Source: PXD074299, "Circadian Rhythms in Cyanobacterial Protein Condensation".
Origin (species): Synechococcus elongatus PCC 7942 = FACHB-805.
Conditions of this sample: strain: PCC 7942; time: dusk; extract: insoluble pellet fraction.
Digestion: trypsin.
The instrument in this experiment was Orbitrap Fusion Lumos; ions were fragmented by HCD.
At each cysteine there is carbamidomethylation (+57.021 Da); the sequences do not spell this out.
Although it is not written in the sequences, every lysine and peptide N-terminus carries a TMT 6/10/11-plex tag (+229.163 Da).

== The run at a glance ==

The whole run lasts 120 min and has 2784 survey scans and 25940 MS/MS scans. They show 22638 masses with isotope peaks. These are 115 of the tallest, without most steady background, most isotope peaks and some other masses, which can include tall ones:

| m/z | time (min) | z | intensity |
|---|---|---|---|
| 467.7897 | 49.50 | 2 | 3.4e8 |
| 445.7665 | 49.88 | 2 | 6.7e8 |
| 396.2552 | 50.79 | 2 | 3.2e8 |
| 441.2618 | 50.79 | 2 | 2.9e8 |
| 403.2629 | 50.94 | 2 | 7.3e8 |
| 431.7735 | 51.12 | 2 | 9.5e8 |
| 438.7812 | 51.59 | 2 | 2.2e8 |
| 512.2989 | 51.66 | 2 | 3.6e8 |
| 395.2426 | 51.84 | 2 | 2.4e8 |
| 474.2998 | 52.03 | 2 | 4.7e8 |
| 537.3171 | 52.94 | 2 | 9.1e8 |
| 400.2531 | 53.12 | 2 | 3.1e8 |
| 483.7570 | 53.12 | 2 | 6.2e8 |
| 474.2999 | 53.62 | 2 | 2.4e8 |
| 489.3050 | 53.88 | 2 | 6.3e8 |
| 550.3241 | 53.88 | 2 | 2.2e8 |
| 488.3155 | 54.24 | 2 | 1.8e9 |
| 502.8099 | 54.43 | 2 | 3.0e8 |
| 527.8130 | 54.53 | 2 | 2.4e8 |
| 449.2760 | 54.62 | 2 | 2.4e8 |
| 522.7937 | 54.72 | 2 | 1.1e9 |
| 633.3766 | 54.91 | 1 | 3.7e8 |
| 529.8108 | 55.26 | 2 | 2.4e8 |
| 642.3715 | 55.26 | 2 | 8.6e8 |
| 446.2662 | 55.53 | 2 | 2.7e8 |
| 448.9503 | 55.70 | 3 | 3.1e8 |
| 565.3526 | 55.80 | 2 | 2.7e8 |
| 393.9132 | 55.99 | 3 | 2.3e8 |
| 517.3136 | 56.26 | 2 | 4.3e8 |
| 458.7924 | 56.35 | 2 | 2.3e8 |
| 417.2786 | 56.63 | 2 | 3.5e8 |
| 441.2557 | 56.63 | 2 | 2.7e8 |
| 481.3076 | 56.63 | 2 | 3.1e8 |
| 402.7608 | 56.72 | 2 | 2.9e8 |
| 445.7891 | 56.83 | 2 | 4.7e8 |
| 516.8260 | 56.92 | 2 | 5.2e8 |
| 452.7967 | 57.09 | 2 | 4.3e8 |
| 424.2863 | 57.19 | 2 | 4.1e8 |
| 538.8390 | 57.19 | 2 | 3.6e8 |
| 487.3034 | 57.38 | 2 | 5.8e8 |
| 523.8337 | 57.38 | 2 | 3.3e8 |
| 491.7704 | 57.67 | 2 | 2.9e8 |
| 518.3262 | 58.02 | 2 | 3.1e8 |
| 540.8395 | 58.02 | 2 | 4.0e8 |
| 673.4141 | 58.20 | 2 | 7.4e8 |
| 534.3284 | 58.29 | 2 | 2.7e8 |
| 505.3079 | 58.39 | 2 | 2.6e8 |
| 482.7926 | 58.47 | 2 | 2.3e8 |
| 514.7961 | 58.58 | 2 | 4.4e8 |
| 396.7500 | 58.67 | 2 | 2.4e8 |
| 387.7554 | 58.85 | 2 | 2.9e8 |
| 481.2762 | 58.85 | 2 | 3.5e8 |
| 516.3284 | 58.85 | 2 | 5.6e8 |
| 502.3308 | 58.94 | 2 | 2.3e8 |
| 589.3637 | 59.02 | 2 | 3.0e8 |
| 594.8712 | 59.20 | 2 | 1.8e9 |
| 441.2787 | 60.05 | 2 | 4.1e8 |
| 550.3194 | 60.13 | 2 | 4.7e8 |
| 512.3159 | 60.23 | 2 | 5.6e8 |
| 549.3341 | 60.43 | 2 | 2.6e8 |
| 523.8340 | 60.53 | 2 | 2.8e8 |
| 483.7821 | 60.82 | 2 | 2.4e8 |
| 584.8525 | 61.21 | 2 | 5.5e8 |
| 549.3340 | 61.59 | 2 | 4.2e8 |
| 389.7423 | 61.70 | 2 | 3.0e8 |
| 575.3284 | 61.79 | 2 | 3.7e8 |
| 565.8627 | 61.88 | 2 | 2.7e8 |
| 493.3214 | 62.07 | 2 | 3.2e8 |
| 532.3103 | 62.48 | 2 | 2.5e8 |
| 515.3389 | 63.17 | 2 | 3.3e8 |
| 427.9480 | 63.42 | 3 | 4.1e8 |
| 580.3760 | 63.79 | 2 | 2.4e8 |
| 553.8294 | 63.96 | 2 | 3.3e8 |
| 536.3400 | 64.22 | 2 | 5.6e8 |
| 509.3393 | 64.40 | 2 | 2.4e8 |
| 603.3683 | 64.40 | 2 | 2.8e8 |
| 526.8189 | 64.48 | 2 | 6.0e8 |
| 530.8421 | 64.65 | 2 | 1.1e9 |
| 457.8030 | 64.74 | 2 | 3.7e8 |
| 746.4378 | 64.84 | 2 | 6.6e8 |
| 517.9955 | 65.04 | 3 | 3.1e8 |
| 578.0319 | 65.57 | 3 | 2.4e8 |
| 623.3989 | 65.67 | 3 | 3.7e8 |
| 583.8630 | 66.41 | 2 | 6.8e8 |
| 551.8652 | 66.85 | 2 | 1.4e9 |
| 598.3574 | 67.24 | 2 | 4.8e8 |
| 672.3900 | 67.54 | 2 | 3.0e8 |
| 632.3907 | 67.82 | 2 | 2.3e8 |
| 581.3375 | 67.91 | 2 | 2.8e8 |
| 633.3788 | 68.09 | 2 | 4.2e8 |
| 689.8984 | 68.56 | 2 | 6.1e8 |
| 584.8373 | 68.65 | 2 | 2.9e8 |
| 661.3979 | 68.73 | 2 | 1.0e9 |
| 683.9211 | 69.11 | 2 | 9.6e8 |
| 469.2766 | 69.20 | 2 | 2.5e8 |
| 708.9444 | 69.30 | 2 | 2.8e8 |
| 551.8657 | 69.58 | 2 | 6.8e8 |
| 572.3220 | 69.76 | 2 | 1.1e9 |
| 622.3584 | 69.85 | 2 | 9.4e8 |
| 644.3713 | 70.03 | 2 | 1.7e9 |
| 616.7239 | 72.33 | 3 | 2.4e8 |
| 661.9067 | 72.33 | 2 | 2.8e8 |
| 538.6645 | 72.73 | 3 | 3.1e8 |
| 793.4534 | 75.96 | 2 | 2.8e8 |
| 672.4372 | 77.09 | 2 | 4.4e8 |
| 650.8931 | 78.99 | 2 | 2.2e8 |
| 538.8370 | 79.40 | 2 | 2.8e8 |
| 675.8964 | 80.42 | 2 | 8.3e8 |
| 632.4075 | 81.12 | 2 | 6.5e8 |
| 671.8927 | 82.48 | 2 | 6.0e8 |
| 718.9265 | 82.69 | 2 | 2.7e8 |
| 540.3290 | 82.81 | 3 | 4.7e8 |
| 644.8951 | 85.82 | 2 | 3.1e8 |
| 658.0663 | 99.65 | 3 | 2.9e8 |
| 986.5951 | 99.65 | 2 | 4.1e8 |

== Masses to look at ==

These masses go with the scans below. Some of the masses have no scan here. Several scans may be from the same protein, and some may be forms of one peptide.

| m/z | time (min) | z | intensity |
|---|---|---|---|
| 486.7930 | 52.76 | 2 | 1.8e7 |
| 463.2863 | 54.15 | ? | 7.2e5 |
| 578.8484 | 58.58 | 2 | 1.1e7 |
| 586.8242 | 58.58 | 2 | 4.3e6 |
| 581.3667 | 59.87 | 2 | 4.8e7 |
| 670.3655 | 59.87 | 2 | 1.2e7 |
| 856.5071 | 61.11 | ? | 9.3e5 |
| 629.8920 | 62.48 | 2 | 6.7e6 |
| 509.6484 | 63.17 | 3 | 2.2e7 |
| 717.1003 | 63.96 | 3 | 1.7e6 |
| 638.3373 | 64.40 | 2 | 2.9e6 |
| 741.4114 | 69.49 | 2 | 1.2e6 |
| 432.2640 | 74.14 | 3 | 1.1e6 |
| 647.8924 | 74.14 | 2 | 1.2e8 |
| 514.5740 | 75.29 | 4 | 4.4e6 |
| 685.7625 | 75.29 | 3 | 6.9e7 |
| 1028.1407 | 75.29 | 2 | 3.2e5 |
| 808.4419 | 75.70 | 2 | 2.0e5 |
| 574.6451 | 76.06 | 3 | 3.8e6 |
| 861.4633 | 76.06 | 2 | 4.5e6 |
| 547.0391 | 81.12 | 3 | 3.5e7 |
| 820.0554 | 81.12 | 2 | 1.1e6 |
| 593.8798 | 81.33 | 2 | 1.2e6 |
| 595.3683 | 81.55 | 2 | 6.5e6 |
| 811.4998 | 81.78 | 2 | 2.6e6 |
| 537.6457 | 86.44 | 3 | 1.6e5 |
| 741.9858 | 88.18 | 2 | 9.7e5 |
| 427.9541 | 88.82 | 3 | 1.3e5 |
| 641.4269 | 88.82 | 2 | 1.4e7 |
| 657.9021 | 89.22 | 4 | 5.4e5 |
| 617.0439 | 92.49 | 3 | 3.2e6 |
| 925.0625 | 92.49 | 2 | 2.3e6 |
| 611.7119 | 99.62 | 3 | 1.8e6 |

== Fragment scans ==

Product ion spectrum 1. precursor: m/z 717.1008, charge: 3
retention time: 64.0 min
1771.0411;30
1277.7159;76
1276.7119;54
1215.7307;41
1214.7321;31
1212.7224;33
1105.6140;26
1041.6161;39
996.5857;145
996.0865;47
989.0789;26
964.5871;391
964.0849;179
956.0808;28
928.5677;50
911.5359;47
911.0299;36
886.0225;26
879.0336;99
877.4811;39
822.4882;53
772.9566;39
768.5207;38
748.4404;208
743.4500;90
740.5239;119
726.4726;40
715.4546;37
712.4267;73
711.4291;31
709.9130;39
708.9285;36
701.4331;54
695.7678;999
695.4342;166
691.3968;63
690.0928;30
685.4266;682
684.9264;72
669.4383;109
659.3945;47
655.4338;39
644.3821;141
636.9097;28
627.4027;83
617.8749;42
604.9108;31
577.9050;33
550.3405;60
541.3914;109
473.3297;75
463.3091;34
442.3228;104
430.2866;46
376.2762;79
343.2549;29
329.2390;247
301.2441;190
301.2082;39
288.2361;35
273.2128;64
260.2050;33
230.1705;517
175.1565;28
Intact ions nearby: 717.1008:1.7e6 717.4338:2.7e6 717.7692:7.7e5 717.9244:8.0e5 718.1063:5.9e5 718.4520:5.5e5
Fragment assignments: prec-CH4SO+++ 695.77 | intact tag 230.17 | b1+ 329.24 | y5+ 748.44 | a1+ 301.24 | a5+ 740.52 | b3+ 541.39 | b2+ 442.32 | y12-CH4SO++ 879.03 | y1+ 376.28 | y8++ 691.40 | y3+ 550.34 | b8++ 701.43 | y8-CH4SO++ 659.39 | y7++ 617.87 | y6+ 877.48 | b5+ 768.52 | y12++ 911.03 | y2+ 463.31 | prec-NH3+++ 711.43 | b7++ 636.91
Peptide: VLVQVM(+15.99)KEPTSSK (prob. 99%)
Source protein: Ribonuclease, Rne/Rng family (Synpcc7942_0878, Q31PW1)
Likely interfering peptide: VTVDVPAM(+15.99)K/2 at m/z 717.43, with b2+ 430.29 | b4+ 644.38 | b5+ 743.45 | b7+ 911.54 | y8+ 1105.61

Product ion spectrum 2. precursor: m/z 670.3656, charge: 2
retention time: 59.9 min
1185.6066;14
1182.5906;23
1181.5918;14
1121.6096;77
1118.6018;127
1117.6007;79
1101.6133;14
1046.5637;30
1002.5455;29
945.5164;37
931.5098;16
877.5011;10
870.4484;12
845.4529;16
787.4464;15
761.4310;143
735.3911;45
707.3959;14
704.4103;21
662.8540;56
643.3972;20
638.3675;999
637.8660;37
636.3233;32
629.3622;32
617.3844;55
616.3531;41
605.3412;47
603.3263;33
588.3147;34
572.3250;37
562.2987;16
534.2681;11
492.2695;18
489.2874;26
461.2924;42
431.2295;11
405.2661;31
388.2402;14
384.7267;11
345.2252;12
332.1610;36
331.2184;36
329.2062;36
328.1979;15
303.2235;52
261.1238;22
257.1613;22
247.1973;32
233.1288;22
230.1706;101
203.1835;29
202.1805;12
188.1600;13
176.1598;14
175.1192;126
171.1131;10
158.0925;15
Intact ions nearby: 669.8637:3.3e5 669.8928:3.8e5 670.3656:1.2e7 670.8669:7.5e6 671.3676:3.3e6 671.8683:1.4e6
Fragment assignments: prec-CH4SO++ 638.37 | y1+ 175.12 | intact tag 230.17 | a1+ 303.22 | y5+ 605.34 | b5+ 735.39 | a3+ 461.29 | y9-CH4SO+ 945.52 | b4-CH4SO+ 572.33 | b1+ 331.22 | y5-NH3+ 588.31 | b4+ 636.32 | b8-CH4SO+ 1002.55 | b3+ 489.29 | y2-NH3+ 257.16 | y6+ 704.41 | b7-CH4SO+ 931.51 | y3-NH3+ 328.20 | y7-CH4SO+ 787.45 | y1-NH3+ 158.09 | b9-CH4SO+ 1101.61 | b2+ 388.24 | a5+ 707.40 | y3+ 345.23
Peptide: TGTM(+15.99)VPYAVR (prob. 99%)
Source protein: Uncharacterized protein (Synpcc7942_1889, Q31M00)

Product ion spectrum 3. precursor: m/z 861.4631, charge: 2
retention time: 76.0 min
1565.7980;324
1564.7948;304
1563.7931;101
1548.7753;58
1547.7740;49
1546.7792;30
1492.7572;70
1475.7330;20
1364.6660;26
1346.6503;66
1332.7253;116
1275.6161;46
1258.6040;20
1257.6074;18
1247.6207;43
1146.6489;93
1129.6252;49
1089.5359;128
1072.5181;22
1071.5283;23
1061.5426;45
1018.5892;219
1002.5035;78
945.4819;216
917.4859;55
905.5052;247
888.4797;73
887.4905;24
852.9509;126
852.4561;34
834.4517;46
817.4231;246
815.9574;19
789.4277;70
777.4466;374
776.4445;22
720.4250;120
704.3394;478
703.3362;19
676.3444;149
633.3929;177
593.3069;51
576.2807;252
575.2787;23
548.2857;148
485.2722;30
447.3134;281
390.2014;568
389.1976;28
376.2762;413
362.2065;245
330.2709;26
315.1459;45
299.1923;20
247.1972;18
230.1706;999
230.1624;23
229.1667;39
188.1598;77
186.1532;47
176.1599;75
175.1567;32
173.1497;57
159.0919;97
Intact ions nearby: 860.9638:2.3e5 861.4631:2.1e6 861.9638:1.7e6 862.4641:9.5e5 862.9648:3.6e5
Fragment assignments: intact tag 230.17 | b1+ 390.20 | b3+ 704.34 | y1+ 376.28 | y5+ 777.45 | y2+ 447.31 | b2+ 576.28 | y6+ 905.51 | b4+ 817.42 | a1+ 362.21 | y7+ 1018.59 | b5+ 945.48 | y3+ 633.39 | a3+ 676.34 | a2+ 548.29 | b7+ 1089.54 | prec-NH3++ 852.95 | y4+ 720.43 | y9+ 1332.73 | W immonium 159.09 | y8+ 1146.65 | b6+ 1002.50 | y6-NH3+ 888.48 | a4+ 789.43 | b9+ 1346.65 | a5+ 917.49 | y8-NH3+ 1129.63 | b8+ 1275.62 | a7+ 1061.54 | internal-WQ 315.15 | a8+ 1247.62 | prec-H2O++ 852.46 | y6-H2O+ 887.49 | b7-H2O+ 1071.53 | b7-NH3+ 1072.52 | b8-H2O+ M+1 1258.60 | b8-H2O+ 1257.61
Peptide: CWQLQGSWAK (prob. 99%)
Source protein: DUF2996 domain-containing protein (Synpcc7942_1908, Q31LY1)

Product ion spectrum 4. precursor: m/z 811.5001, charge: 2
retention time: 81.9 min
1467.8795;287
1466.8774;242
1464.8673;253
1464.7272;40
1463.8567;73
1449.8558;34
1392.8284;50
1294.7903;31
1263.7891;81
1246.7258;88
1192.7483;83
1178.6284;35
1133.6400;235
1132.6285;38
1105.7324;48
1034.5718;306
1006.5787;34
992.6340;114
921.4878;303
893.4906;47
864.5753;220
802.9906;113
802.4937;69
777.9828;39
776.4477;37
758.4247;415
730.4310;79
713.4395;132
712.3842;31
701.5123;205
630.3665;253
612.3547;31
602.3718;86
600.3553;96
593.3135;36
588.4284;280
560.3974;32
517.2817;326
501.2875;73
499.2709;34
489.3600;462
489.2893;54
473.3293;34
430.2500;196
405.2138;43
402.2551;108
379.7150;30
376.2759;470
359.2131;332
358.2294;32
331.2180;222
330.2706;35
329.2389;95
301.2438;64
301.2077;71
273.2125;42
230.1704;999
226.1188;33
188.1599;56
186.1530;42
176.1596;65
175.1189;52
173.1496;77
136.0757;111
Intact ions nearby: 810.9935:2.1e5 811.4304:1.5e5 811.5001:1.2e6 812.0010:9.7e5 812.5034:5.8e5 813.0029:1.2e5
Fragment assignments: intact tag 230.17 | y1+ 376.28 | y2+ 489.36 | b5+ 758.42 | b1+ 359.21 | b3+ 517.28 | b7+ 1034.57 | b6+ 921.49 | y3+ 588.43 | b4+ 630.37 | b8+ 1133.64 | a1+ 331.22 | y5+ 864.58 | y4+ 701.51 | b2+ 430.25 | y6+ 992.63 | prec-NH3++ 802.99 | Y immonium 136.08 | a2+ 402.26 | b9+ 1246.73 | a4+ 602.37 | y8+ 1192.75 | y9+ 1263.79 | a5+ 730.43 | prec-H2O++ 802.49 | a3+ 489.29 | a6+ 893.49 | internal-LQY 405.21 | b3-H2O+ 499.27 | a7+ 1006.58 | b4-H2O+ 612.35
Peptide: EASLQYLVLK (prob. 99%)
Source protein: Putative thiosulfate sulfurtransferase (rhdA, P27477)

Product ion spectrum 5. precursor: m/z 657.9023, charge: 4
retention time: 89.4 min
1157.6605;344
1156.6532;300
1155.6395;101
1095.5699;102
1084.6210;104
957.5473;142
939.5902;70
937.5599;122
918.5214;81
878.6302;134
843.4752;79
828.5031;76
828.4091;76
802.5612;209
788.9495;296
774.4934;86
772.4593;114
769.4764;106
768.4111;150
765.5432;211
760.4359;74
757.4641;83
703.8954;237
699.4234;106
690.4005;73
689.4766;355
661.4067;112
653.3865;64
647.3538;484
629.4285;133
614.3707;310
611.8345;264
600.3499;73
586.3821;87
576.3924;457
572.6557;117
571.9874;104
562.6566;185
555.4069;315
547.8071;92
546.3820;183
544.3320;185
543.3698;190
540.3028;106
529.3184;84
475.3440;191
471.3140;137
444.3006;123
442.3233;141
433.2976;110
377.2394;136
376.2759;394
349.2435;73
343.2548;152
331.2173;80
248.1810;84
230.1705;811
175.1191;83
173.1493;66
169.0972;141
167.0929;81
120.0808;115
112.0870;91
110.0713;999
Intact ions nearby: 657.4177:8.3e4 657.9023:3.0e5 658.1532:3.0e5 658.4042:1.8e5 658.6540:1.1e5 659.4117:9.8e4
Fragment assignments: H immonium 110.07 | intact tag 230.17 | b10++ 647.35 | y3+ 576.39 | y1+ 376.28 | y4+ 689.48 | b13++ 788.95 | b9++ 611.83 | b11++ 703.90 | y5+ 802.56 | y2+ 475.34 | b1+ 343.25 | b7+ 957.55 | b14+++ 571.99 | b8++ 547.81 | b5+ 757.46 | b6+ 828.50 | b12++ 760.44
Peptide: LLEATAEHQALLGHLLLTVK (prob. 99%)
Source protein: Uncharacterized HIT-like protein Synpcc7942_1390 (Synpcc7942_1390, P32084)

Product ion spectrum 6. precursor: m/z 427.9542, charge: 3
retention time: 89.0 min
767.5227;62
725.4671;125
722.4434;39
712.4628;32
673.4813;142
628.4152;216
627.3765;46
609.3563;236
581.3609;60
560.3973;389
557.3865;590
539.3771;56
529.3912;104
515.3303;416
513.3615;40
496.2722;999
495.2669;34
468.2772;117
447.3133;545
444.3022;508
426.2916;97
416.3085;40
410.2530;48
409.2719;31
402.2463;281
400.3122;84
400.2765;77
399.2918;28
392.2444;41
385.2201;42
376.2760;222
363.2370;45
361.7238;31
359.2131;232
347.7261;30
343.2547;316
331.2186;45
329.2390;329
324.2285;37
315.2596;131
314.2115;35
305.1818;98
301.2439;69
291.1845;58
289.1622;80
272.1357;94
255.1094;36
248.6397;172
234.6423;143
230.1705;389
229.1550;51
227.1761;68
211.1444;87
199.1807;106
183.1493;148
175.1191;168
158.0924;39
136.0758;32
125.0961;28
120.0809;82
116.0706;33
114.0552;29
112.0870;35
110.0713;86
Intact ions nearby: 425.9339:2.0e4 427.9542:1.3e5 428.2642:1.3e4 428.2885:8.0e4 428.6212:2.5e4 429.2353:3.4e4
Fragment assignments: b3+ 557.39 | b2+ 444.30 | y4+ 515.33 | intact tag 230.17 | b1+ 343.25 | y3+ 402.25 | y5+ 628.42 | y1+ 175.12 | a1+ 315.26 | y6+ 725.47 | a3+ 529.39 | b2-H2O+ 426.29 | y2-NH3+ 272.14 | y2+ 289.16 | b5+ 767.52 | b3-H2O+ 539.38 | y6++ 363.24 | y3-NH3+ 385.22 | a2+ 416.31 | y1-NH3+ 158.09 | internal-LPL 324.23 | R-NH3 immonium 112.09
Peptide: ITLPLLLNR (prob. 99%)
Source protein: DUF2996 domain-containing protein (Synpcc7942_1908, Q31LY1)

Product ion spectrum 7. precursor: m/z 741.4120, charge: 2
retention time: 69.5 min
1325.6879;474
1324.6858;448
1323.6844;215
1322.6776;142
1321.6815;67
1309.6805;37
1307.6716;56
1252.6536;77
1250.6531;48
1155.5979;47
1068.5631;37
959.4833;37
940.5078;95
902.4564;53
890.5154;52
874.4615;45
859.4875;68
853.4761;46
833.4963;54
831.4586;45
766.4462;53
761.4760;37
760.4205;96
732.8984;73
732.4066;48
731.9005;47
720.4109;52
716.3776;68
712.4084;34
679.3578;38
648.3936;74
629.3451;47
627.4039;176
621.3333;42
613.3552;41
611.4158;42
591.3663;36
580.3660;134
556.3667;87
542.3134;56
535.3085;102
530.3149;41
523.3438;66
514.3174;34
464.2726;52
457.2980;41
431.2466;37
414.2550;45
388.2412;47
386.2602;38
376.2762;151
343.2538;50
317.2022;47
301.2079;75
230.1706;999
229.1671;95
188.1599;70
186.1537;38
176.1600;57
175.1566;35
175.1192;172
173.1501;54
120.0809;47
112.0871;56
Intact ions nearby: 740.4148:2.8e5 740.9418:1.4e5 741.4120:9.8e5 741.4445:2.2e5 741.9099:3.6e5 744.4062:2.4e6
Fragment assignments: intact tag 230.17 | y1+ 376.28 | y3+ 580.37 | y6+ 940.51 | prec-NH3++ 732.90 | b5+ 716.38 | y2+ 523.34 | b3+ 542.31 | b6+ 902.46 | y4+ 766.45 | prec-H2O++ 732.41 | F immonium 120.08 | y8+ 1155.60 | b4+ 629.35 | y5+ 853.48 | b2+ 414.26 | a6+ 874.46 | a2+ 386.26 | y7+ 1068.56 | b7+ 959.48 | a3+ 514.32
Peptide: PSQSSWGFK (prob. 99%)
Source protein: Uncharacterized protein (Synpcc7942_1889, Q31M00)

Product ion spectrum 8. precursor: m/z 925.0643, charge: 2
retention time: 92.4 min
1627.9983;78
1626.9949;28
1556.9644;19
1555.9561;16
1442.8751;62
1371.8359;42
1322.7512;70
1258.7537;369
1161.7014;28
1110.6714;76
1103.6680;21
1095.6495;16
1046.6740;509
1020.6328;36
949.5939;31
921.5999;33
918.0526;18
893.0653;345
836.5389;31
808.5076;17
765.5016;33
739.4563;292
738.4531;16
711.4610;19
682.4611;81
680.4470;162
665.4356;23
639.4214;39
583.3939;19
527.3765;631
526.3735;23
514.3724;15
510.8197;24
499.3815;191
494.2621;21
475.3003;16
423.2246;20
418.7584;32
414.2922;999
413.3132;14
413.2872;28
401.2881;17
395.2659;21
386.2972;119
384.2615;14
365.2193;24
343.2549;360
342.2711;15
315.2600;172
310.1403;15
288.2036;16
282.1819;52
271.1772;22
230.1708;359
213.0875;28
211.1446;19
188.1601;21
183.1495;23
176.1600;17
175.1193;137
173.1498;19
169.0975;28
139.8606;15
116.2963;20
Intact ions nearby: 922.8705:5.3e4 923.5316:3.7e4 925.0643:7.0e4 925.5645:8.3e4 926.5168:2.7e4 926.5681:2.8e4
Fragment assignments: b2+ 414.29 | b3+ 527.38 | y10-CH4SO+ 1046.67 | y12-CH4SO+ 1258.75 | b1+ 343.25 | intact tag 230.17 | prec-CH4SO++ 893.07 | b5+ 739.46 | a3+ 499.38 | a1+ 315.26 | y1+ 175.12 | a2+ 386.30 | y6+ 682.46 | y10+ 1110.67 | y12+ 1322.75 | y14-CH4SO+ 1442.88 | internal-AIP 282.18 | y13-CH4SO+ 1371.84 | b8+ 1020.63 | a7+ 921.60 | y7-CH4SO+ 765.50 | y8-CH4SO+ 836.54 | b7+ 949.59 | internal-PD 213.09 | y11-CH4SO+ 1161.70 | internal-PA 169.10 | y6-NH3+ 665.44 | internal-IP-CO 183.15 | y2-NH3+ 271.18 | internal-PALL 395.27 | internal-PDPIA 494.26 | b9-CH4SO+ 1103.67 | internal-IPDP 423.22 | internal-IP 211.14 | a5+ 711.46 | y3+ 401.29 | y2+ 288.20 | internal-PDP 310.14 | y4+ 514.37 | y3-NH3+ 384.26
Peptide: LAIPDPIAM(+15.99)PALLLR (prob. 99%)
Source protein: Nitrate import ATP-binding protein NrtC (nrtC, P38045)

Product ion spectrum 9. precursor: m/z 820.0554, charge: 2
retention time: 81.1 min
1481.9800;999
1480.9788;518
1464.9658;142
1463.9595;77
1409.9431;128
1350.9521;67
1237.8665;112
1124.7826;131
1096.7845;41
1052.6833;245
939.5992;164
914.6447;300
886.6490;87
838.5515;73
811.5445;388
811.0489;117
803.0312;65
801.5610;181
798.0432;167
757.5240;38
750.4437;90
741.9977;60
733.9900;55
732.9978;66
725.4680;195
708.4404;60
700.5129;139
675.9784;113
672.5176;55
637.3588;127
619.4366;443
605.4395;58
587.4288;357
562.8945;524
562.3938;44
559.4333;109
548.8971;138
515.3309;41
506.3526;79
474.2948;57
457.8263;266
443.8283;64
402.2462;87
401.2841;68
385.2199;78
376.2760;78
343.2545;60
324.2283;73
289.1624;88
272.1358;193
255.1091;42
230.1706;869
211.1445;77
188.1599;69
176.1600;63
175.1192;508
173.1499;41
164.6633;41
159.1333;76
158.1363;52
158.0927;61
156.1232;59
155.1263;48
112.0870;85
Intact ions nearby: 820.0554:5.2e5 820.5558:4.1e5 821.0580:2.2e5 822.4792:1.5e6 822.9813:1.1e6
Relative to scan 6, this peptide measures about 357.26 Da heavier. The peaks in common include that scan's y1+, y2+, y3+, y4+ and y6+. Shifted by that mass: scan 6's b1+ to 700.51 (b2+ here), b2+ to 801.56 (b3+ here), b3+ to 914.64 (b4+ here), b5+ to 1124.78 (b6+ here).
Fragment assignments: intact tag 230.17 | b6++ 562.89 | y1+ 175.12 | b7++ 619.44 | prec-NH3++ 811.54 | b1+ 587.43 | b4+ 914.64 | y9+ 1052.68 | y6+ 725.47 | y2-NH3+ 272.14 | b3+ 801.56 | y8+ 939.60 | b2+ 700.51 | b6+ 1124.78 | prec-H2O++ 811.05 | b8++ 675.98 | b7+ 1237.87 | a1+ 559.43 | y2+ 289.16 | a4+ 886.65 | y3+ 402.25 | R-NH3 immonium 112.09 | b5++ 506.35 | y3-NH3+ 385.22 | internal-LP 211.14 | y7+ 838.55 | internal-LPL 324.23 | b8+ 1350.95 | b9++ 733.00 | y1-NH3+ 158.09 | y6-NH3+ 708.44 | a2+ 672.52 | a6+ 1096.78 | y4+ 515.33
Peptide: KITLPLLLNR (prob. 99%)
Source protein: DUF2996 domain-containing protein (Synpcc7942_1908, Q31LY1)

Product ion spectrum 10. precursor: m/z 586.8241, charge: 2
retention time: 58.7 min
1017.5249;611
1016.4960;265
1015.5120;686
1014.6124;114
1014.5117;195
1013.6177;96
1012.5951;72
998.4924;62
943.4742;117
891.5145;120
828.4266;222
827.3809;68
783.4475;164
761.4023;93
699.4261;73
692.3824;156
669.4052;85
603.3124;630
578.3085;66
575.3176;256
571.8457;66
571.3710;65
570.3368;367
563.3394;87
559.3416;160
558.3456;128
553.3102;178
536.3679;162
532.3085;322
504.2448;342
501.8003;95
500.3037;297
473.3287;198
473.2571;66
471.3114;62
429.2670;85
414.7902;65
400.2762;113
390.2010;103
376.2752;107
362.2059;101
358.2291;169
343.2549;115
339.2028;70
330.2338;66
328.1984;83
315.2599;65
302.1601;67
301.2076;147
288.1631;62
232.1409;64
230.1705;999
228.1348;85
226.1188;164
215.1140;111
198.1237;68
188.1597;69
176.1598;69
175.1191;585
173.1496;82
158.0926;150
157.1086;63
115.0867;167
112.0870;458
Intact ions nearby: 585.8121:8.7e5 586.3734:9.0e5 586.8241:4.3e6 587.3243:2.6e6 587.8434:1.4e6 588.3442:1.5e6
Fragment assignments: intact tag 230.17 | b3+ 603.31 | y1+ 175.12 | R-NH3 immonium 112.09 | y5+ 570.34 | b2+ 504.24 | a3+ 575.32 | b5+ 828.43 | y5-NH3+ 553.31 | y7+ 783.45 | y1-NH3+ 158.09 | y2-NH3+ 215.11 | b1+ 390.20 | a1+ 362.21 | y6+ 669.41 | y3-NH3+ 328.20 | internal-PQL 339.20 | prec-NH3++ 578.31 | y2+ 232.14 | y1-H2O+ 157.11
Peptide: CNVPQLGR (prob. 99%)
Source protein: Large ribosomal subunit protein bL17 (rplQ, Q31L31)

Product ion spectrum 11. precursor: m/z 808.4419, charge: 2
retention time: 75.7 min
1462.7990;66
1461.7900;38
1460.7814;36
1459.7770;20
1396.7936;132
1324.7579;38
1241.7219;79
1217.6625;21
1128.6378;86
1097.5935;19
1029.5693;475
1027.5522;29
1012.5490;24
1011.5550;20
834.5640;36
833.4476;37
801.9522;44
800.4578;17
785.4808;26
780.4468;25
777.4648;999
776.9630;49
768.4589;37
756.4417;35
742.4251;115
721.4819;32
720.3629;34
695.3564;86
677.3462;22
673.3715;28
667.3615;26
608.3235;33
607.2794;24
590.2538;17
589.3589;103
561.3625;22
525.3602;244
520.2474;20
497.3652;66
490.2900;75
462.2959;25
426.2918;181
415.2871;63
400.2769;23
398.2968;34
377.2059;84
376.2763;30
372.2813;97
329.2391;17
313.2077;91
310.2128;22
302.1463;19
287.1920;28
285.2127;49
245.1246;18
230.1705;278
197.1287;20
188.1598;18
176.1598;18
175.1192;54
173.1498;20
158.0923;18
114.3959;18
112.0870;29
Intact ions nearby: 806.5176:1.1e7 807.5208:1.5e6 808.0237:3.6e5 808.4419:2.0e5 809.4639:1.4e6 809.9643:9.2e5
Fragment assignments: no assignments
Peptide: unassigned

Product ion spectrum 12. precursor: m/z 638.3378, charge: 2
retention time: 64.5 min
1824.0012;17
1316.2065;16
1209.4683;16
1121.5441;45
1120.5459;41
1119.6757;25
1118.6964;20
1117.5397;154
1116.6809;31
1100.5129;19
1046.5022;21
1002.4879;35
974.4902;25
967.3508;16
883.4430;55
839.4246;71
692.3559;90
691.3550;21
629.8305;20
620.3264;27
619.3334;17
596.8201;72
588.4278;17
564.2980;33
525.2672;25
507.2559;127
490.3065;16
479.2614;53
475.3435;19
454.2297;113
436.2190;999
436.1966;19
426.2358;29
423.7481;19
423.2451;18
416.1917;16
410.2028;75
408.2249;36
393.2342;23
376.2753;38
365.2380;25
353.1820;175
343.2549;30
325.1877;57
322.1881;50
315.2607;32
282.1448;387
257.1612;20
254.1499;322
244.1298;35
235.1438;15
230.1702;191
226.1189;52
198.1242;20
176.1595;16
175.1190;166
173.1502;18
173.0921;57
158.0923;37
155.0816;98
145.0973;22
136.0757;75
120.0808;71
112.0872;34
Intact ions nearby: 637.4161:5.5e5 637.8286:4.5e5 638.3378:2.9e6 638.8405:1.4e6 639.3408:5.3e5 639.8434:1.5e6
Fragment assignments: intact tag 230.17 | y1+ 175.12 | b4+ 692.36 | Y immonium 136.08 | b5+ 839.42 | F immonium 120.08 | y7+ 883.44 | y1-NH3+ 158.09 | b6+ 1002.49 | R-NH3 immonium 112.09 | b3+ 564.30 | a1+ 365.24 | a6+ 974.49 | b1+ 393.23 | prec-NH3++ 629.83 | y2-NH3+ 257.16
Peptide: YGNQFYVR (prob. 90%)
Source protein: TPM domain-containing protein (Synpcc7942_1090, Q31P99)

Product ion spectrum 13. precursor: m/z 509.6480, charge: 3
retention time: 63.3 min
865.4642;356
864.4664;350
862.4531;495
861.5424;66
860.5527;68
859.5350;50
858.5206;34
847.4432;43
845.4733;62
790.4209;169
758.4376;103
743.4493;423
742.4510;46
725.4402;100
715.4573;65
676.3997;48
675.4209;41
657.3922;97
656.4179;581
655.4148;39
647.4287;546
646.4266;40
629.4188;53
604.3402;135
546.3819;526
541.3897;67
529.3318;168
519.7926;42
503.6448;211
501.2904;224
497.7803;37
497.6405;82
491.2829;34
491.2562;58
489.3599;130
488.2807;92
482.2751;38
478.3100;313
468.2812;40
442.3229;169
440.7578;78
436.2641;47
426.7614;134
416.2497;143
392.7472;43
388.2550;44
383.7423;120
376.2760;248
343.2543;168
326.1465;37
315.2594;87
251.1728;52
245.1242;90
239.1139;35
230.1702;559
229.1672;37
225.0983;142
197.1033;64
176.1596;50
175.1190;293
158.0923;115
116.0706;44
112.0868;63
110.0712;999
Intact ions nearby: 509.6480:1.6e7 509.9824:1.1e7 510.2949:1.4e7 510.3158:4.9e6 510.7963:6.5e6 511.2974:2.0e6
Fragment assignments: H immonium 110.07 | b4+ 656.42 | intact tag 230.17 | y4+ 647.43 | y3+ 546.38 | b5+ 743.45 | y1+ 376.28 | prec-H2O+++ 503.64 | b2+ 442.32 | b1+ 343.25 | internal-SH 225.10 | y2+ 489.36 | y5-H2O++ 383.74 | b5-H2O+ 725.44 | a1+ 315.26 | b6++ 440.76 | b3+ 541.39 | a5+ 715.46 | internal-SH-CO 197.10 | y4-H2O+ 629.42 | y6++ 436.26 | y5++ 392.75 | b8++ 519.79 | b7-H2O++ 482.28 | internal-SHT 326.15 | internal-HT 239.11 | b7++ 491.28
Peptide: IVVDSHTGLK (prob. 99%)
Source protein: Ribonuclease, Rne/Rng family (Synpcc7942_0878, Q31PW1)

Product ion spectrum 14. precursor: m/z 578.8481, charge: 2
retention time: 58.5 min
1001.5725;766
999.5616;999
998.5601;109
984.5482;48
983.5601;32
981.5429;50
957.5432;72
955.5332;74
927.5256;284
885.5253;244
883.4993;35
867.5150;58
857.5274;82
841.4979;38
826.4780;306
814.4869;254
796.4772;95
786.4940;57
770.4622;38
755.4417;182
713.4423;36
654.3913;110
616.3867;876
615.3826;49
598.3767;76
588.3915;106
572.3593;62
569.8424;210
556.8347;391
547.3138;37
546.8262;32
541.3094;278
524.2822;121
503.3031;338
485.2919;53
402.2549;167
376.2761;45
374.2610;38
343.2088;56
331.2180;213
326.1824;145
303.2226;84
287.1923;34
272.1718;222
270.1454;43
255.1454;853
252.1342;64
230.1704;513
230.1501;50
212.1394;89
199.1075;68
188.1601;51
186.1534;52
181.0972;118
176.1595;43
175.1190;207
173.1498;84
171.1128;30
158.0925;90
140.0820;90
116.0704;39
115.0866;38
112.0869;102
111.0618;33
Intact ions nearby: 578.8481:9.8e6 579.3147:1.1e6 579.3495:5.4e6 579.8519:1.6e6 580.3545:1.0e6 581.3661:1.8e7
Fragment assignments: b4+ 616.39 | y2-NH3+ 255.15 | intact tag 230.17 | b3+ 503.30 | y8+ 826.48 | y5+ 541.31 | b6+ 814.49 | b7+ 885.53 | y2+ 272.17 | b1+ 331.22 | prec-H2O++ 569.84 | y1+ 175.12 | y7+ 755.44 | b2+ 402.25 | y3-NH3+ 326.18 | y5-NH3+ 524.28 | internal-PT-H2O 181.10 | y6+ 654.39 | a4+ 588.39 | R-NH3 immonium 112.09 | b6-H2O+ 796.48 | y1-NH3+ 158.09 | a1+ 303.22 | a7+ 857.53 | b4-H2O+ 598.38 | internal-PT 199.11 | internal-PTA-H2O 252.13 | b7-H2O+ 867.52 | a6+ 786.49 | y3+ 343.21 | b3-H2O+ 485.29 | internal-PTA 270.15 | a2+ 374.26 | b5+ 713.44 | internal-PT-CO 171.11
Peptide: TATLPTAPR (prob. 99%)
Source protein: Mg-protoporphyrin IX chelatase (Synpcc7942_0583, Q31QQ4)

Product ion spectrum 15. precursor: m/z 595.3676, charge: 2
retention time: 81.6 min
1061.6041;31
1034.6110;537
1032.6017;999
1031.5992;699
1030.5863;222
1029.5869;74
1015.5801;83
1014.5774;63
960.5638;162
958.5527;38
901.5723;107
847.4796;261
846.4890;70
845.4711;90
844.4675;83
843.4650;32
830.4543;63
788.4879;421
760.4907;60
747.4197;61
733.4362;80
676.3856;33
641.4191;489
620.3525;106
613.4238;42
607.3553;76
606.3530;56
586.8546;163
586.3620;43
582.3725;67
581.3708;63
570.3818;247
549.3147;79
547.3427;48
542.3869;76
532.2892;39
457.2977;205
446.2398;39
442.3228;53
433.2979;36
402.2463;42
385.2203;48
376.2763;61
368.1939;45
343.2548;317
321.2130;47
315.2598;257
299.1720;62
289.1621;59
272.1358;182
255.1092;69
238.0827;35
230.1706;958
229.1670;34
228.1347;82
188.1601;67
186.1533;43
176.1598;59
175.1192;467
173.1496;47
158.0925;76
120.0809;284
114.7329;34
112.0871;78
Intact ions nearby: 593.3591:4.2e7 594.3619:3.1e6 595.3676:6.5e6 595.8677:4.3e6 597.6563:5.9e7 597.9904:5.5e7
Fragment assignments: intact tag 230.17 | b4+ 641.42 | y1+ 175.12 | b5+ 788.49 | b1+ 343.25 | F immonium 120.08 | y7+ 847.48 | a1+ 315.26 | b3+ 570.38 | b2+ 457.30 | y2-NH3+ 272.14 | prec-NH3++ 586.85 | b6+ 901.57 | y5+ 620.35 | internal-NL 228.13 | y6+ 733.44 | y4+ 549.31 | R-NH3 immonium 112.09 | y1-NH3+ 158.09 | a3+ 542.39 | y7-NH3+ 830.45 | internal-NLA 299.17 | a5+ 760.49 | y2+ 289.16 | y3-NH3+ 385.22 | prec-H2O++ 586.36 | a4+ 613.42 | y3+ 402.25 | y4-NH3+ 532.29 | internal-NLAF 446.24
Peptide: LNLAFLNR (prob. 99%)
Source protein: Uncharacterized protein (Synpcc7942_2262, Q31KX7)

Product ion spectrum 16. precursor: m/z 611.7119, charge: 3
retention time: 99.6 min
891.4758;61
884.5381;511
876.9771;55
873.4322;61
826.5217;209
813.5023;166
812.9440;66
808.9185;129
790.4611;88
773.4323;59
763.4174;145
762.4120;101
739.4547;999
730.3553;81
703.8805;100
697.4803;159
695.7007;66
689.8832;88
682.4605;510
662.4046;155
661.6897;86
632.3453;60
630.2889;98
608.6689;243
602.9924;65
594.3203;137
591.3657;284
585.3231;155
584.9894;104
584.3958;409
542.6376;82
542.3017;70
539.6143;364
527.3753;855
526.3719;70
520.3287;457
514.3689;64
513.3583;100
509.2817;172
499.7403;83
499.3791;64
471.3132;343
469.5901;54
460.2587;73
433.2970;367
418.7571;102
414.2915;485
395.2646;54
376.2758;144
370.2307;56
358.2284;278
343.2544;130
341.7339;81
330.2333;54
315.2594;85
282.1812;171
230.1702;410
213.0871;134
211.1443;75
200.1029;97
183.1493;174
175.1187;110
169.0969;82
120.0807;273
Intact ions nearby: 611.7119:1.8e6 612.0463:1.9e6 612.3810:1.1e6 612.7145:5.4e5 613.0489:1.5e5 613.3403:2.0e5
Relative to scan 8, the neutral mass is about 16.00 Da lighter. Recurring here: that scan's b1+, b2+, b3+, b5+, y1+, y4+ and y6+.
Fragment assignments: b5+ 739.45 | b3+ 527.38 | y8+ 884.54 | y6+ 682.46 | b2+ 414.29 | intact tag 230.17 | internal-AIP 282.18 | y7+ 813.50 | b1+ 343.25 | y1+ 175.12 | a1+ 315.26 | y6++ 341.73 | y4+ 514.37 | a3+ 499.38 | internal-PALL 395.26
Peptide: LAIPDPIAMPALLLR (prob. 99%)
Source protein: Nitrate import ATP-binding protein NrtC (nrtC, P38045)

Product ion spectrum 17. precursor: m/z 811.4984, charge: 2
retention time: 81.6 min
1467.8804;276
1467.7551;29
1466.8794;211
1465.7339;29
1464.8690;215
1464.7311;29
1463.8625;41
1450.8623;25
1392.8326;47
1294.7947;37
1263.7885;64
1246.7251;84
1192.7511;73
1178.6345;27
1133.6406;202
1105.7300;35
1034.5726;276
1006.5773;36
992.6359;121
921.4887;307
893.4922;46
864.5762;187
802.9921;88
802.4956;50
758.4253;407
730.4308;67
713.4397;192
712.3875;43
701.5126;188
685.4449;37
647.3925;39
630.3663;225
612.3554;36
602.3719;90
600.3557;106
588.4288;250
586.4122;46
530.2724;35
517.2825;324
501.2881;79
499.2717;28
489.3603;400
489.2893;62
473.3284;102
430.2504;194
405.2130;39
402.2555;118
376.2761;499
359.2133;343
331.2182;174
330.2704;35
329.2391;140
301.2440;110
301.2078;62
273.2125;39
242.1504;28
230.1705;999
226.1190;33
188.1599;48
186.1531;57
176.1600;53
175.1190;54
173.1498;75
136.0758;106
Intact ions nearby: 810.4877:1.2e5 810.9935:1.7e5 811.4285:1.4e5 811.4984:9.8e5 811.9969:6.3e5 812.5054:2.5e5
Same precursor as scan 4 and at about the same time. The peaks in common include scan 4's y1+, y2+, y3+, y4+, y5+, y6+, y8+ and y9+.
Fragment assignments: intact tag 230.17 | y1+ 376.28 | b5+ 758.43 | y2+ 489.36 | b1+ 359.21 | b3+ 517.28 | b6+ 921.49 | b7+ 1034.57 | y3+ 588.43 | b4+ 630.37 | b8+ 1133.64 | b2+ 430.25 | y4+ 701.51 | y5+ 864.58 | a1+ 331.22 | y6+ 992.64 | a2+ 402.26 | Y immonium 136.08 | a4+ 602.37 | prec-NH3++ 802.99 | b9+ 1246.73 | y8+ 1192.75 | a5+ 730.43 | y9+ 1263.79 | a3+ 489.29 | prec-H2O++ 802.50 | a6+ 893.49 | internal-LQY 405.21 | b4-H2O+ 612.36 | a7+ 1006.58 | internal-LQ 242.15 | b3-H2O+ 499.27
Peptide: EASLQYLVLK (prob. 99%)
Source protein: Putative thiosulfate sulfurtransferase (rhdA, P27477)

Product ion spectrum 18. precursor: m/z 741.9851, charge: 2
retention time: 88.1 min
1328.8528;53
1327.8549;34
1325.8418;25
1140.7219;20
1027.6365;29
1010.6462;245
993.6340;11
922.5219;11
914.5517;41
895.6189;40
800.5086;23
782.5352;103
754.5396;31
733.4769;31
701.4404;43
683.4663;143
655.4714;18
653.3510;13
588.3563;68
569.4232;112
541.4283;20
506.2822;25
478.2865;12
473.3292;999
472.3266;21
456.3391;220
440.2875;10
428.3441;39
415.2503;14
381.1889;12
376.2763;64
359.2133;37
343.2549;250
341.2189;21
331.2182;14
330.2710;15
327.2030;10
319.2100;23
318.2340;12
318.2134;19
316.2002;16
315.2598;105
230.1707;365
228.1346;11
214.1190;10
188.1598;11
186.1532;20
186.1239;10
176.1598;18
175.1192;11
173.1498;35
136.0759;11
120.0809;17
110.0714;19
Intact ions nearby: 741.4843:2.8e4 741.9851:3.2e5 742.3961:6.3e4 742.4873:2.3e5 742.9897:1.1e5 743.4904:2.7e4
Fragment assignments: y2+ 473.33 | intact tag 230.17 | b1+ 343.25 | b7+ 1010.65 | b2+ 456.34 | b4+ 683.47 | b3+ 569.42 | a1+ 315.26 | b5+ 782.54 | y3+ 588.36 | y1+ 376.28 | y4+ 701.44 | y6+ 914.55 | b6+ 895.62 | a2+ 428.34 | a5+ 754.54 | prec-NH3++ 733.48 | y7+ 1027.64 | y5+ 800.51 | internal-LLN 341.22 | y8+ 1140.72 | a3+ 541.43 | a4+ 655.47 | internal-LN 228.13 | internal-NV 214.12 | internal-LLNV 440.29 | internal-NV-CO 186.12 | internal-LNV 327.20
Peptide: LLLNVIDPK (prob. 99%)
Source protein: Mg-protoporphyrin IX chelatase (Synpcc7942_0583, Q31QQ4)

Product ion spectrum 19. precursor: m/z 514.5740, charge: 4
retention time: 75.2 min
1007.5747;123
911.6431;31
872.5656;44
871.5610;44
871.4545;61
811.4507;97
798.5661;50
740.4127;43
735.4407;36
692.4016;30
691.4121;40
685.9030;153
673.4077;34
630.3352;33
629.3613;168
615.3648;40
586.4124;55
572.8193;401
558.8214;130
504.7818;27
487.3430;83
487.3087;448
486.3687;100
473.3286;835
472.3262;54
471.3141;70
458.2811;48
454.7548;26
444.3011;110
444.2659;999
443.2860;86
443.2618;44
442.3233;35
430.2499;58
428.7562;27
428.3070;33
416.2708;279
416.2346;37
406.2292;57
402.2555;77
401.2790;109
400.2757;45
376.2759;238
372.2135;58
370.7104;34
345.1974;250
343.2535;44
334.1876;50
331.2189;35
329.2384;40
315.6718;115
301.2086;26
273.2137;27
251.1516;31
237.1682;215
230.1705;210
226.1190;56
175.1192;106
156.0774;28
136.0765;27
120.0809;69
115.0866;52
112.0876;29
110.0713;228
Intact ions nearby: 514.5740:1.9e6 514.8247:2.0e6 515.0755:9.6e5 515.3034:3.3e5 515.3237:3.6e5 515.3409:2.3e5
Fragment assignments: b2+ 444.27 | y2+ 473.33 | a3+ 487.31 | b9++ 572.82 | a2+ 416.27 | b1+ 345.20 | y1+ 376.28 | H immonium 110.07 | y2++ 237.17 | intact tag 230.17 | b10++ 629.36 | b11++ 685.90 | b8+ 1007.57 | b6+ 811.45 | internal-PQ 226.12 | y3+ 586.41 | y5+ 798.57 | internal-PVH 334.19 | b5+ 740.41 | b12++ 735.44 | internal-PQAPVH 630.34 | internal-HI 251.15 | y6+ 911.64
Peptide: DVAPQAPVHILVIPK (prob. 99%)
Source protein: Uncharacterized HIT-like protein Synpcc7942_1390 (Synpcc7942_1390, P32084)

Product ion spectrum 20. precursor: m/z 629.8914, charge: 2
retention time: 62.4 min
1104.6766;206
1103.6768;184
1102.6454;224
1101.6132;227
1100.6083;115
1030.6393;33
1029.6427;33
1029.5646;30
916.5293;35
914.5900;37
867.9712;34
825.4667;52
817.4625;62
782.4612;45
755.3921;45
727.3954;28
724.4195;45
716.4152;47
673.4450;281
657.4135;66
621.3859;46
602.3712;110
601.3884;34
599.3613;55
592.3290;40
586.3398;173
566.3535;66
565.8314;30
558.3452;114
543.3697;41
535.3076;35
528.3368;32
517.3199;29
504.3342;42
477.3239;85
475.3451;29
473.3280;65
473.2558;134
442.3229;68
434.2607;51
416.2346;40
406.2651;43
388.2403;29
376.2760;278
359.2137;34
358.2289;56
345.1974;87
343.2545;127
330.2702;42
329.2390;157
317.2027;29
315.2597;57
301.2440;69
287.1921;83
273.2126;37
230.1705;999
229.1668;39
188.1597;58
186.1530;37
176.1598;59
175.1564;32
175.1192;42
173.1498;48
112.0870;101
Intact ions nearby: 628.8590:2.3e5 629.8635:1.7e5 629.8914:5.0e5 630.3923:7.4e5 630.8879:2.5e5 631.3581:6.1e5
Fragment assignments: intact tag 230.17 | y4+ 673.45 | y1+ 376.28 | b4+ 586.34 | b3+ 473.26 | a4+ 558.35 | b1+ 345.20 | y2+ 477.32 | b6+ 782.46 | b2+ 416.23 | y7+ 914.59 | a2+ 388.24 | a1+ 317.20
Peptide: DAGLPVTK (prob. 99%)
Source protein: Putative thiosulfate sulfurtransferase (rhdA, P27477)
Likely interfering peptide: LVTNPEK/2 at m/z 629.89, with b2+ 442.32 | b3+ 543.37 | y3+ 602.37 | b4+ 657.41 | y4+ 716.42 | y5+ 817.46 | y6+ 916.53

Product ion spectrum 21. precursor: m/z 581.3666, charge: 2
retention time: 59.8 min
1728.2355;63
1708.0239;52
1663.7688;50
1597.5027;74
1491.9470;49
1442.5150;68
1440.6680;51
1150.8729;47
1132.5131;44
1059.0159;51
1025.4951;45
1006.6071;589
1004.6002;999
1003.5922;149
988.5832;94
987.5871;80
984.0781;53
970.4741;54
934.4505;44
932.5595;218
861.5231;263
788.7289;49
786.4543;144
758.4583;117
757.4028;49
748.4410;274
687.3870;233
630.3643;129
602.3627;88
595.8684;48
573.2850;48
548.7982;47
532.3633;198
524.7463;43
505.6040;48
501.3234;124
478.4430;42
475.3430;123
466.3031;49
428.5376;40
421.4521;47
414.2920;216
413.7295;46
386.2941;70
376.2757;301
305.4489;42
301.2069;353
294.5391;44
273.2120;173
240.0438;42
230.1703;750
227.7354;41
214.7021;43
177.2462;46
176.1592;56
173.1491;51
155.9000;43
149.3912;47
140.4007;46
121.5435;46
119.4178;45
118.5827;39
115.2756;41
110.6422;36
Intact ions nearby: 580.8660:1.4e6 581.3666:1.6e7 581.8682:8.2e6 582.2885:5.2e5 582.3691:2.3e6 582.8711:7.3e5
Fragment assignments: intact tag 230.17 | b1+ 301.21 | y1+ 376.28 | y5+ 748.44 | y6+ 861.52 | b5+ 687.39 | b2+ 414.29 | y3+ 532.36 | a1+ 273.21 | b6+ 786.45 | b4+ 630.36 | b3+ 501.32 | y2+ 475.34 | a6+ 758.46 | a4+ 602.36 | a2+ 386.29
Peptide: ALSEGVK (prob. 99%)
Source protein: Mg-protoporphyrin IX chelatase (Synpcc7942_0583, Q31QQ4)

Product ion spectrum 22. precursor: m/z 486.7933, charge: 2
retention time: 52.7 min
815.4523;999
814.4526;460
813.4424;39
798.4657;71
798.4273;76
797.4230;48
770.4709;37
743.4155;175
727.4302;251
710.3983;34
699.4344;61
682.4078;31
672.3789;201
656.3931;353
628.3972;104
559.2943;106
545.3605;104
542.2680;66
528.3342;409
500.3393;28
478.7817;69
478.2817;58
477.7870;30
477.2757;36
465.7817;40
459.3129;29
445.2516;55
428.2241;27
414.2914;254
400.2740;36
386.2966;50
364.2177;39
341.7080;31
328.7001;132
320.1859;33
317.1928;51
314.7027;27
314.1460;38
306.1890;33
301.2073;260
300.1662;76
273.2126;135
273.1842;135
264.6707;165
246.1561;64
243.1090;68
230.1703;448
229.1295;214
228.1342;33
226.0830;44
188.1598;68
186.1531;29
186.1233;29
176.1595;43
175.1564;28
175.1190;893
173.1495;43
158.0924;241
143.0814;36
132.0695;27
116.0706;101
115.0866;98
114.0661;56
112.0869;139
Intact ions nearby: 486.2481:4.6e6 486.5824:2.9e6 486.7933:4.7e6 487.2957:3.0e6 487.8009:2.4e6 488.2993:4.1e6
Fragment assignments: y1+ 175.12 | intact tag 230.17 | b3+ 528.33 | b4+ 656.39 | b1+ 301.21 | b2+ 414.29 | b5+ 727.43 | y1-NH3+ 158.09 | y2-NH3+ 229.13 | y6+ 672.38 | R-NH3 immonium 112.09 | a1+ 273.21 | y5+ 559.29 | a4+ 628.40 | internal-AA-CO 115.09 | y3-NH3+ 300.17 | b6+ 798.47 | prec-NH3++ M+1 478.78 | internal-NQ 243.11 | y5-NH3+ 542.27 | y2+ 246.16 | a5+ 699.43 | prec-NH3++ 478.28 | y4+ 445.25 | y3+ 317.19 | a2+ 386.30 | internal-NQA 314.15 | a6+ 770.47 | internal-AA 143.08 | b5-NH3+ 710.40 | internal-LN 228.13 | prec-H2O++ 477.79 | a3+ 500.34 | y4-NH3+ 428.22
Peptide: ALNQAAR (prob. 99%)
Source protein: Uncharacterized protein (Synpcc7942_1889, Q31M00)

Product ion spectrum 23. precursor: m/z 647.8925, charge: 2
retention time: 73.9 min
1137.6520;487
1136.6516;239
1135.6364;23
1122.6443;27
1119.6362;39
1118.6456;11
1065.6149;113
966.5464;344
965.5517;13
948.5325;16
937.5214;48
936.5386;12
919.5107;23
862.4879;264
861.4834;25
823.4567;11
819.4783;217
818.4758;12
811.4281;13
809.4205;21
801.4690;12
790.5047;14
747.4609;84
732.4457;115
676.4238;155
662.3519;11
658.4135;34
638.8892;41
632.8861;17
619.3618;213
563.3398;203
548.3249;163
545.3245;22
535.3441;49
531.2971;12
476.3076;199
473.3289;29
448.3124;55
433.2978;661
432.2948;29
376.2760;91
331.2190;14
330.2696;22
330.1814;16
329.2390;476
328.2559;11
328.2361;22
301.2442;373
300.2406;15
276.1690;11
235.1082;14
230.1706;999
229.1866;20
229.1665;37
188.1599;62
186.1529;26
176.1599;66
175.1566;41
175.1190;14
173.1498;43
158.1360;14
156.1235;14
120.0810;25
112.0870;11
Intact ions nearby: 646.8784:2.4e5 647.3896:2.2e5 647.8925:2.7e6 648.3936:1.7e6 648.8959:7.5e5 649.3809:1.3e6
Fragment assignments: intact tag 230.17 | y2+ 433.30 | b1+ 329.24 | a1+ 301.24 | y7+ 966.55 | b6+ 862.49 | y6+ 819.48 | y4+ 619.36 | b3+ 563.34 | b2+ 476.31 | y3+ 548.32 | b4+ 676.42 | y5+ 732.45 | y1+ 376.28 | b5+ 747.46 | a2+ 448.31 | a3+ 535.34 | prec-H2O++ 638.89 | b4-H2O+ 658.41 | F immonium 120.08 | b7+ 919.51 | b3-H2O+ 545.32 | y7-H2O+ 948.53 | internal-FS 235.11 | y6-H2O+ 801.47 | y3-NH3+ 531.30
Peptide: VFSLADGK (prob. 99%)
Source protein: DUF2996 domain-containing protein (Synpcc7942_1908, Q31LY1)

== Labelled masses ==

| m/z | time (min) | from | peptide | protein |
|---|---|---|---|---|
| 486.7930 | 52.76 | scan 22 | ALNQAAR | Uncharacterized protein (Q31M00) |
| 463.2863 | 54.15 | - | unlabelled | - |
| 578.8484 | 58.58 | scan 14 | TATLPTAPR | Mg-protoporphyrin IX chelatase (Q31QQ4) |
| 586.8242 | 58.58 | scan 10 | CNVPQLGR | rplQ |
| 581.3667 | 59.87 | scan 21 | ALSEGVK | Mg-protoporphyrin IX chelatase (Q31QQ4) |
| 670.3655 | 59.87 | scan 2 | TGTM(+15.99)VPYAVR | Uncharacterized protein (Q31M00) |
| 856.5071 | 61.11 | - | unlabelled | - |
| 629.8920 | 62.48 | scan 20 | DAGLPVTK | rhdA |
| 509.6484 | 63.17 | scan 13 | IVVDSHTGLK | Ribonuclease, Rne/Rng family (Q31PW1) |
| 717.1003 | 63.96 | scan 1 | VLVQVM(+15.99)KEPTSSK | Ribonuclease, Rne/Rng family (Q31PW1) |
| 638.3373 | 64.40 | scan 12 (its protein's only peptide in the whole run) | YGNQFYVR | TPM domain-containing protein (Q31P99) (rests on one peptide) |
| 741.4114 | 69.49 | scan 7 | PSQSSWGFK | Uncharacterized protein (Q31M00) |
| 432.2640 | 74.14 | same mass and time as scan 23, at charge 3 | VFSLADGK | DUF2996 domain-containing protein (Q31LY1) |
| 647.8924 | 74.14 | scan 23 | VFSLADGK | DUF2996 domain-containing protein (Q31LY1) |
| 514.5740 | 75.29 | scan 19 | DVAPQAPVHILVIPK | Synpcc7942_1390 |
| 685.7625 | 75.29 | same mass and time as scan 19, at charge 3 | DVAPQAPVHILVIPK | Synpcc7942_1390 |
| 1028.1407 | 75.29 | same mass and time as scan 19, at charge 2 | DVAPQAPVHILVIPK | Synpcc7942_1390 |
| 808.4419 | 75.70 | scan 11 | unlabelled | - |
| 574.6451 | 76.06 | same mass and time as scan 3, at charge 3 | CWQLQGSWAK | DUF2996 domain-containing protein (Q31LY1) |
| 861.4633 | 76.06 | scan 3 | CWQLQGSWAK | DUF2996 domain-containing protein (Q31LY1) |
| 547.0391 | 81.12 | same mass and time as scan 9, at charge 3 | KITLPLLLNR | DUF2996 domain-containing protein (Q31LY1) |
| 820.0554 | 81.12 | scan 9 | KITLPLLLNR | DUF2996 domain-containing protein (Q31LY1) |
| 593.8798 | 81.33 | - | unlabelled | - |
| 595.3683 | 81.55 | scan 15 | LNLAFLNR | Uncharacterized protein (Q31KX7) |
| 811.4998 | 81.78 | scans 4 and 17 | EASLQYLVLK | rhdA |
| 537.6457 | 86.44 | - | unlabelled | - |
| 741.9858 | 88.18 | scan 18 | LLLNVIDPK | Mg-protoporphyrin IX chelatase (Q31QQ4) |
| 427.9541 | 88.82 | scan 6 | ITLPLLLNR | DUF2996 domain-containing protein (Q31LY1) |
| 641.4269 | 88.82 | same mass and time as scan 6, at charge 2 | ITLPLLLNR | DUF2996 domain-containing protein (Q31LY1) |
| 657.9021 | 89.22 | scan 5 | LLEATAEHQALLGHLLLTVK | Synpcc7942_1390 |
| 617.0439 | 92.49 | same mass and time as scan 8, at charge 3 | LAIPDPIAM(+15.99)PALLLR | nrtC |
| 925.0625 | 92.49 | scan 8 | LAIPDPIAM(+15.99)PALLLR | nrtC |
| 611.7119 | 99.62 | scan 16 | LAIPDPIAMPALLLR | nrtC |

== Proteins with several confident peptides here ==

- Scans 1 and 13: 2 peptides of Ribonuclease, Rne/Rng family (Synpcc7942_0878, Q31PW1). These scans cover residues 146-158 and 274-283 of its 808 residues.
- Scans 2, 7 and 22: 3 peptides of Uncharacterized protein (Synpcc7942_1889, Q31M00). These scans cover residues 402-410, 451-457 and 473-482 of its 531 residues.
- Scans 3, 6, 9 and 23: 4 peptides of DUF2996 domain-containing protein (Synpcc7942_1908, Q31LY1). These scans cover residues 71-80, 99-106 and 121-130 of its 144 residues.
- Scans 4, 17 and 20: 2 peptides of Putative thiosulfate sulfurtransferase (rhdA, P27477). These scans cover residues 159-166 and 279-288 of its 320 residues.
- Scans 5 and 19: 2 peptides of Uncharacterized HIT-like protein Synpcc7942_1390 (Synpcc7942_1390, P32084). These scans cover residues 31-45 and 51-70 of its 114 residues.
- Scans 14, 18 and 21: 3 peptides of Mg-protoporphyrin IX chelatase (Synpcc7942_0583, Q31QQ4). These scans cover residues 2-10, 29-37 and 127-133 of its 364 residues.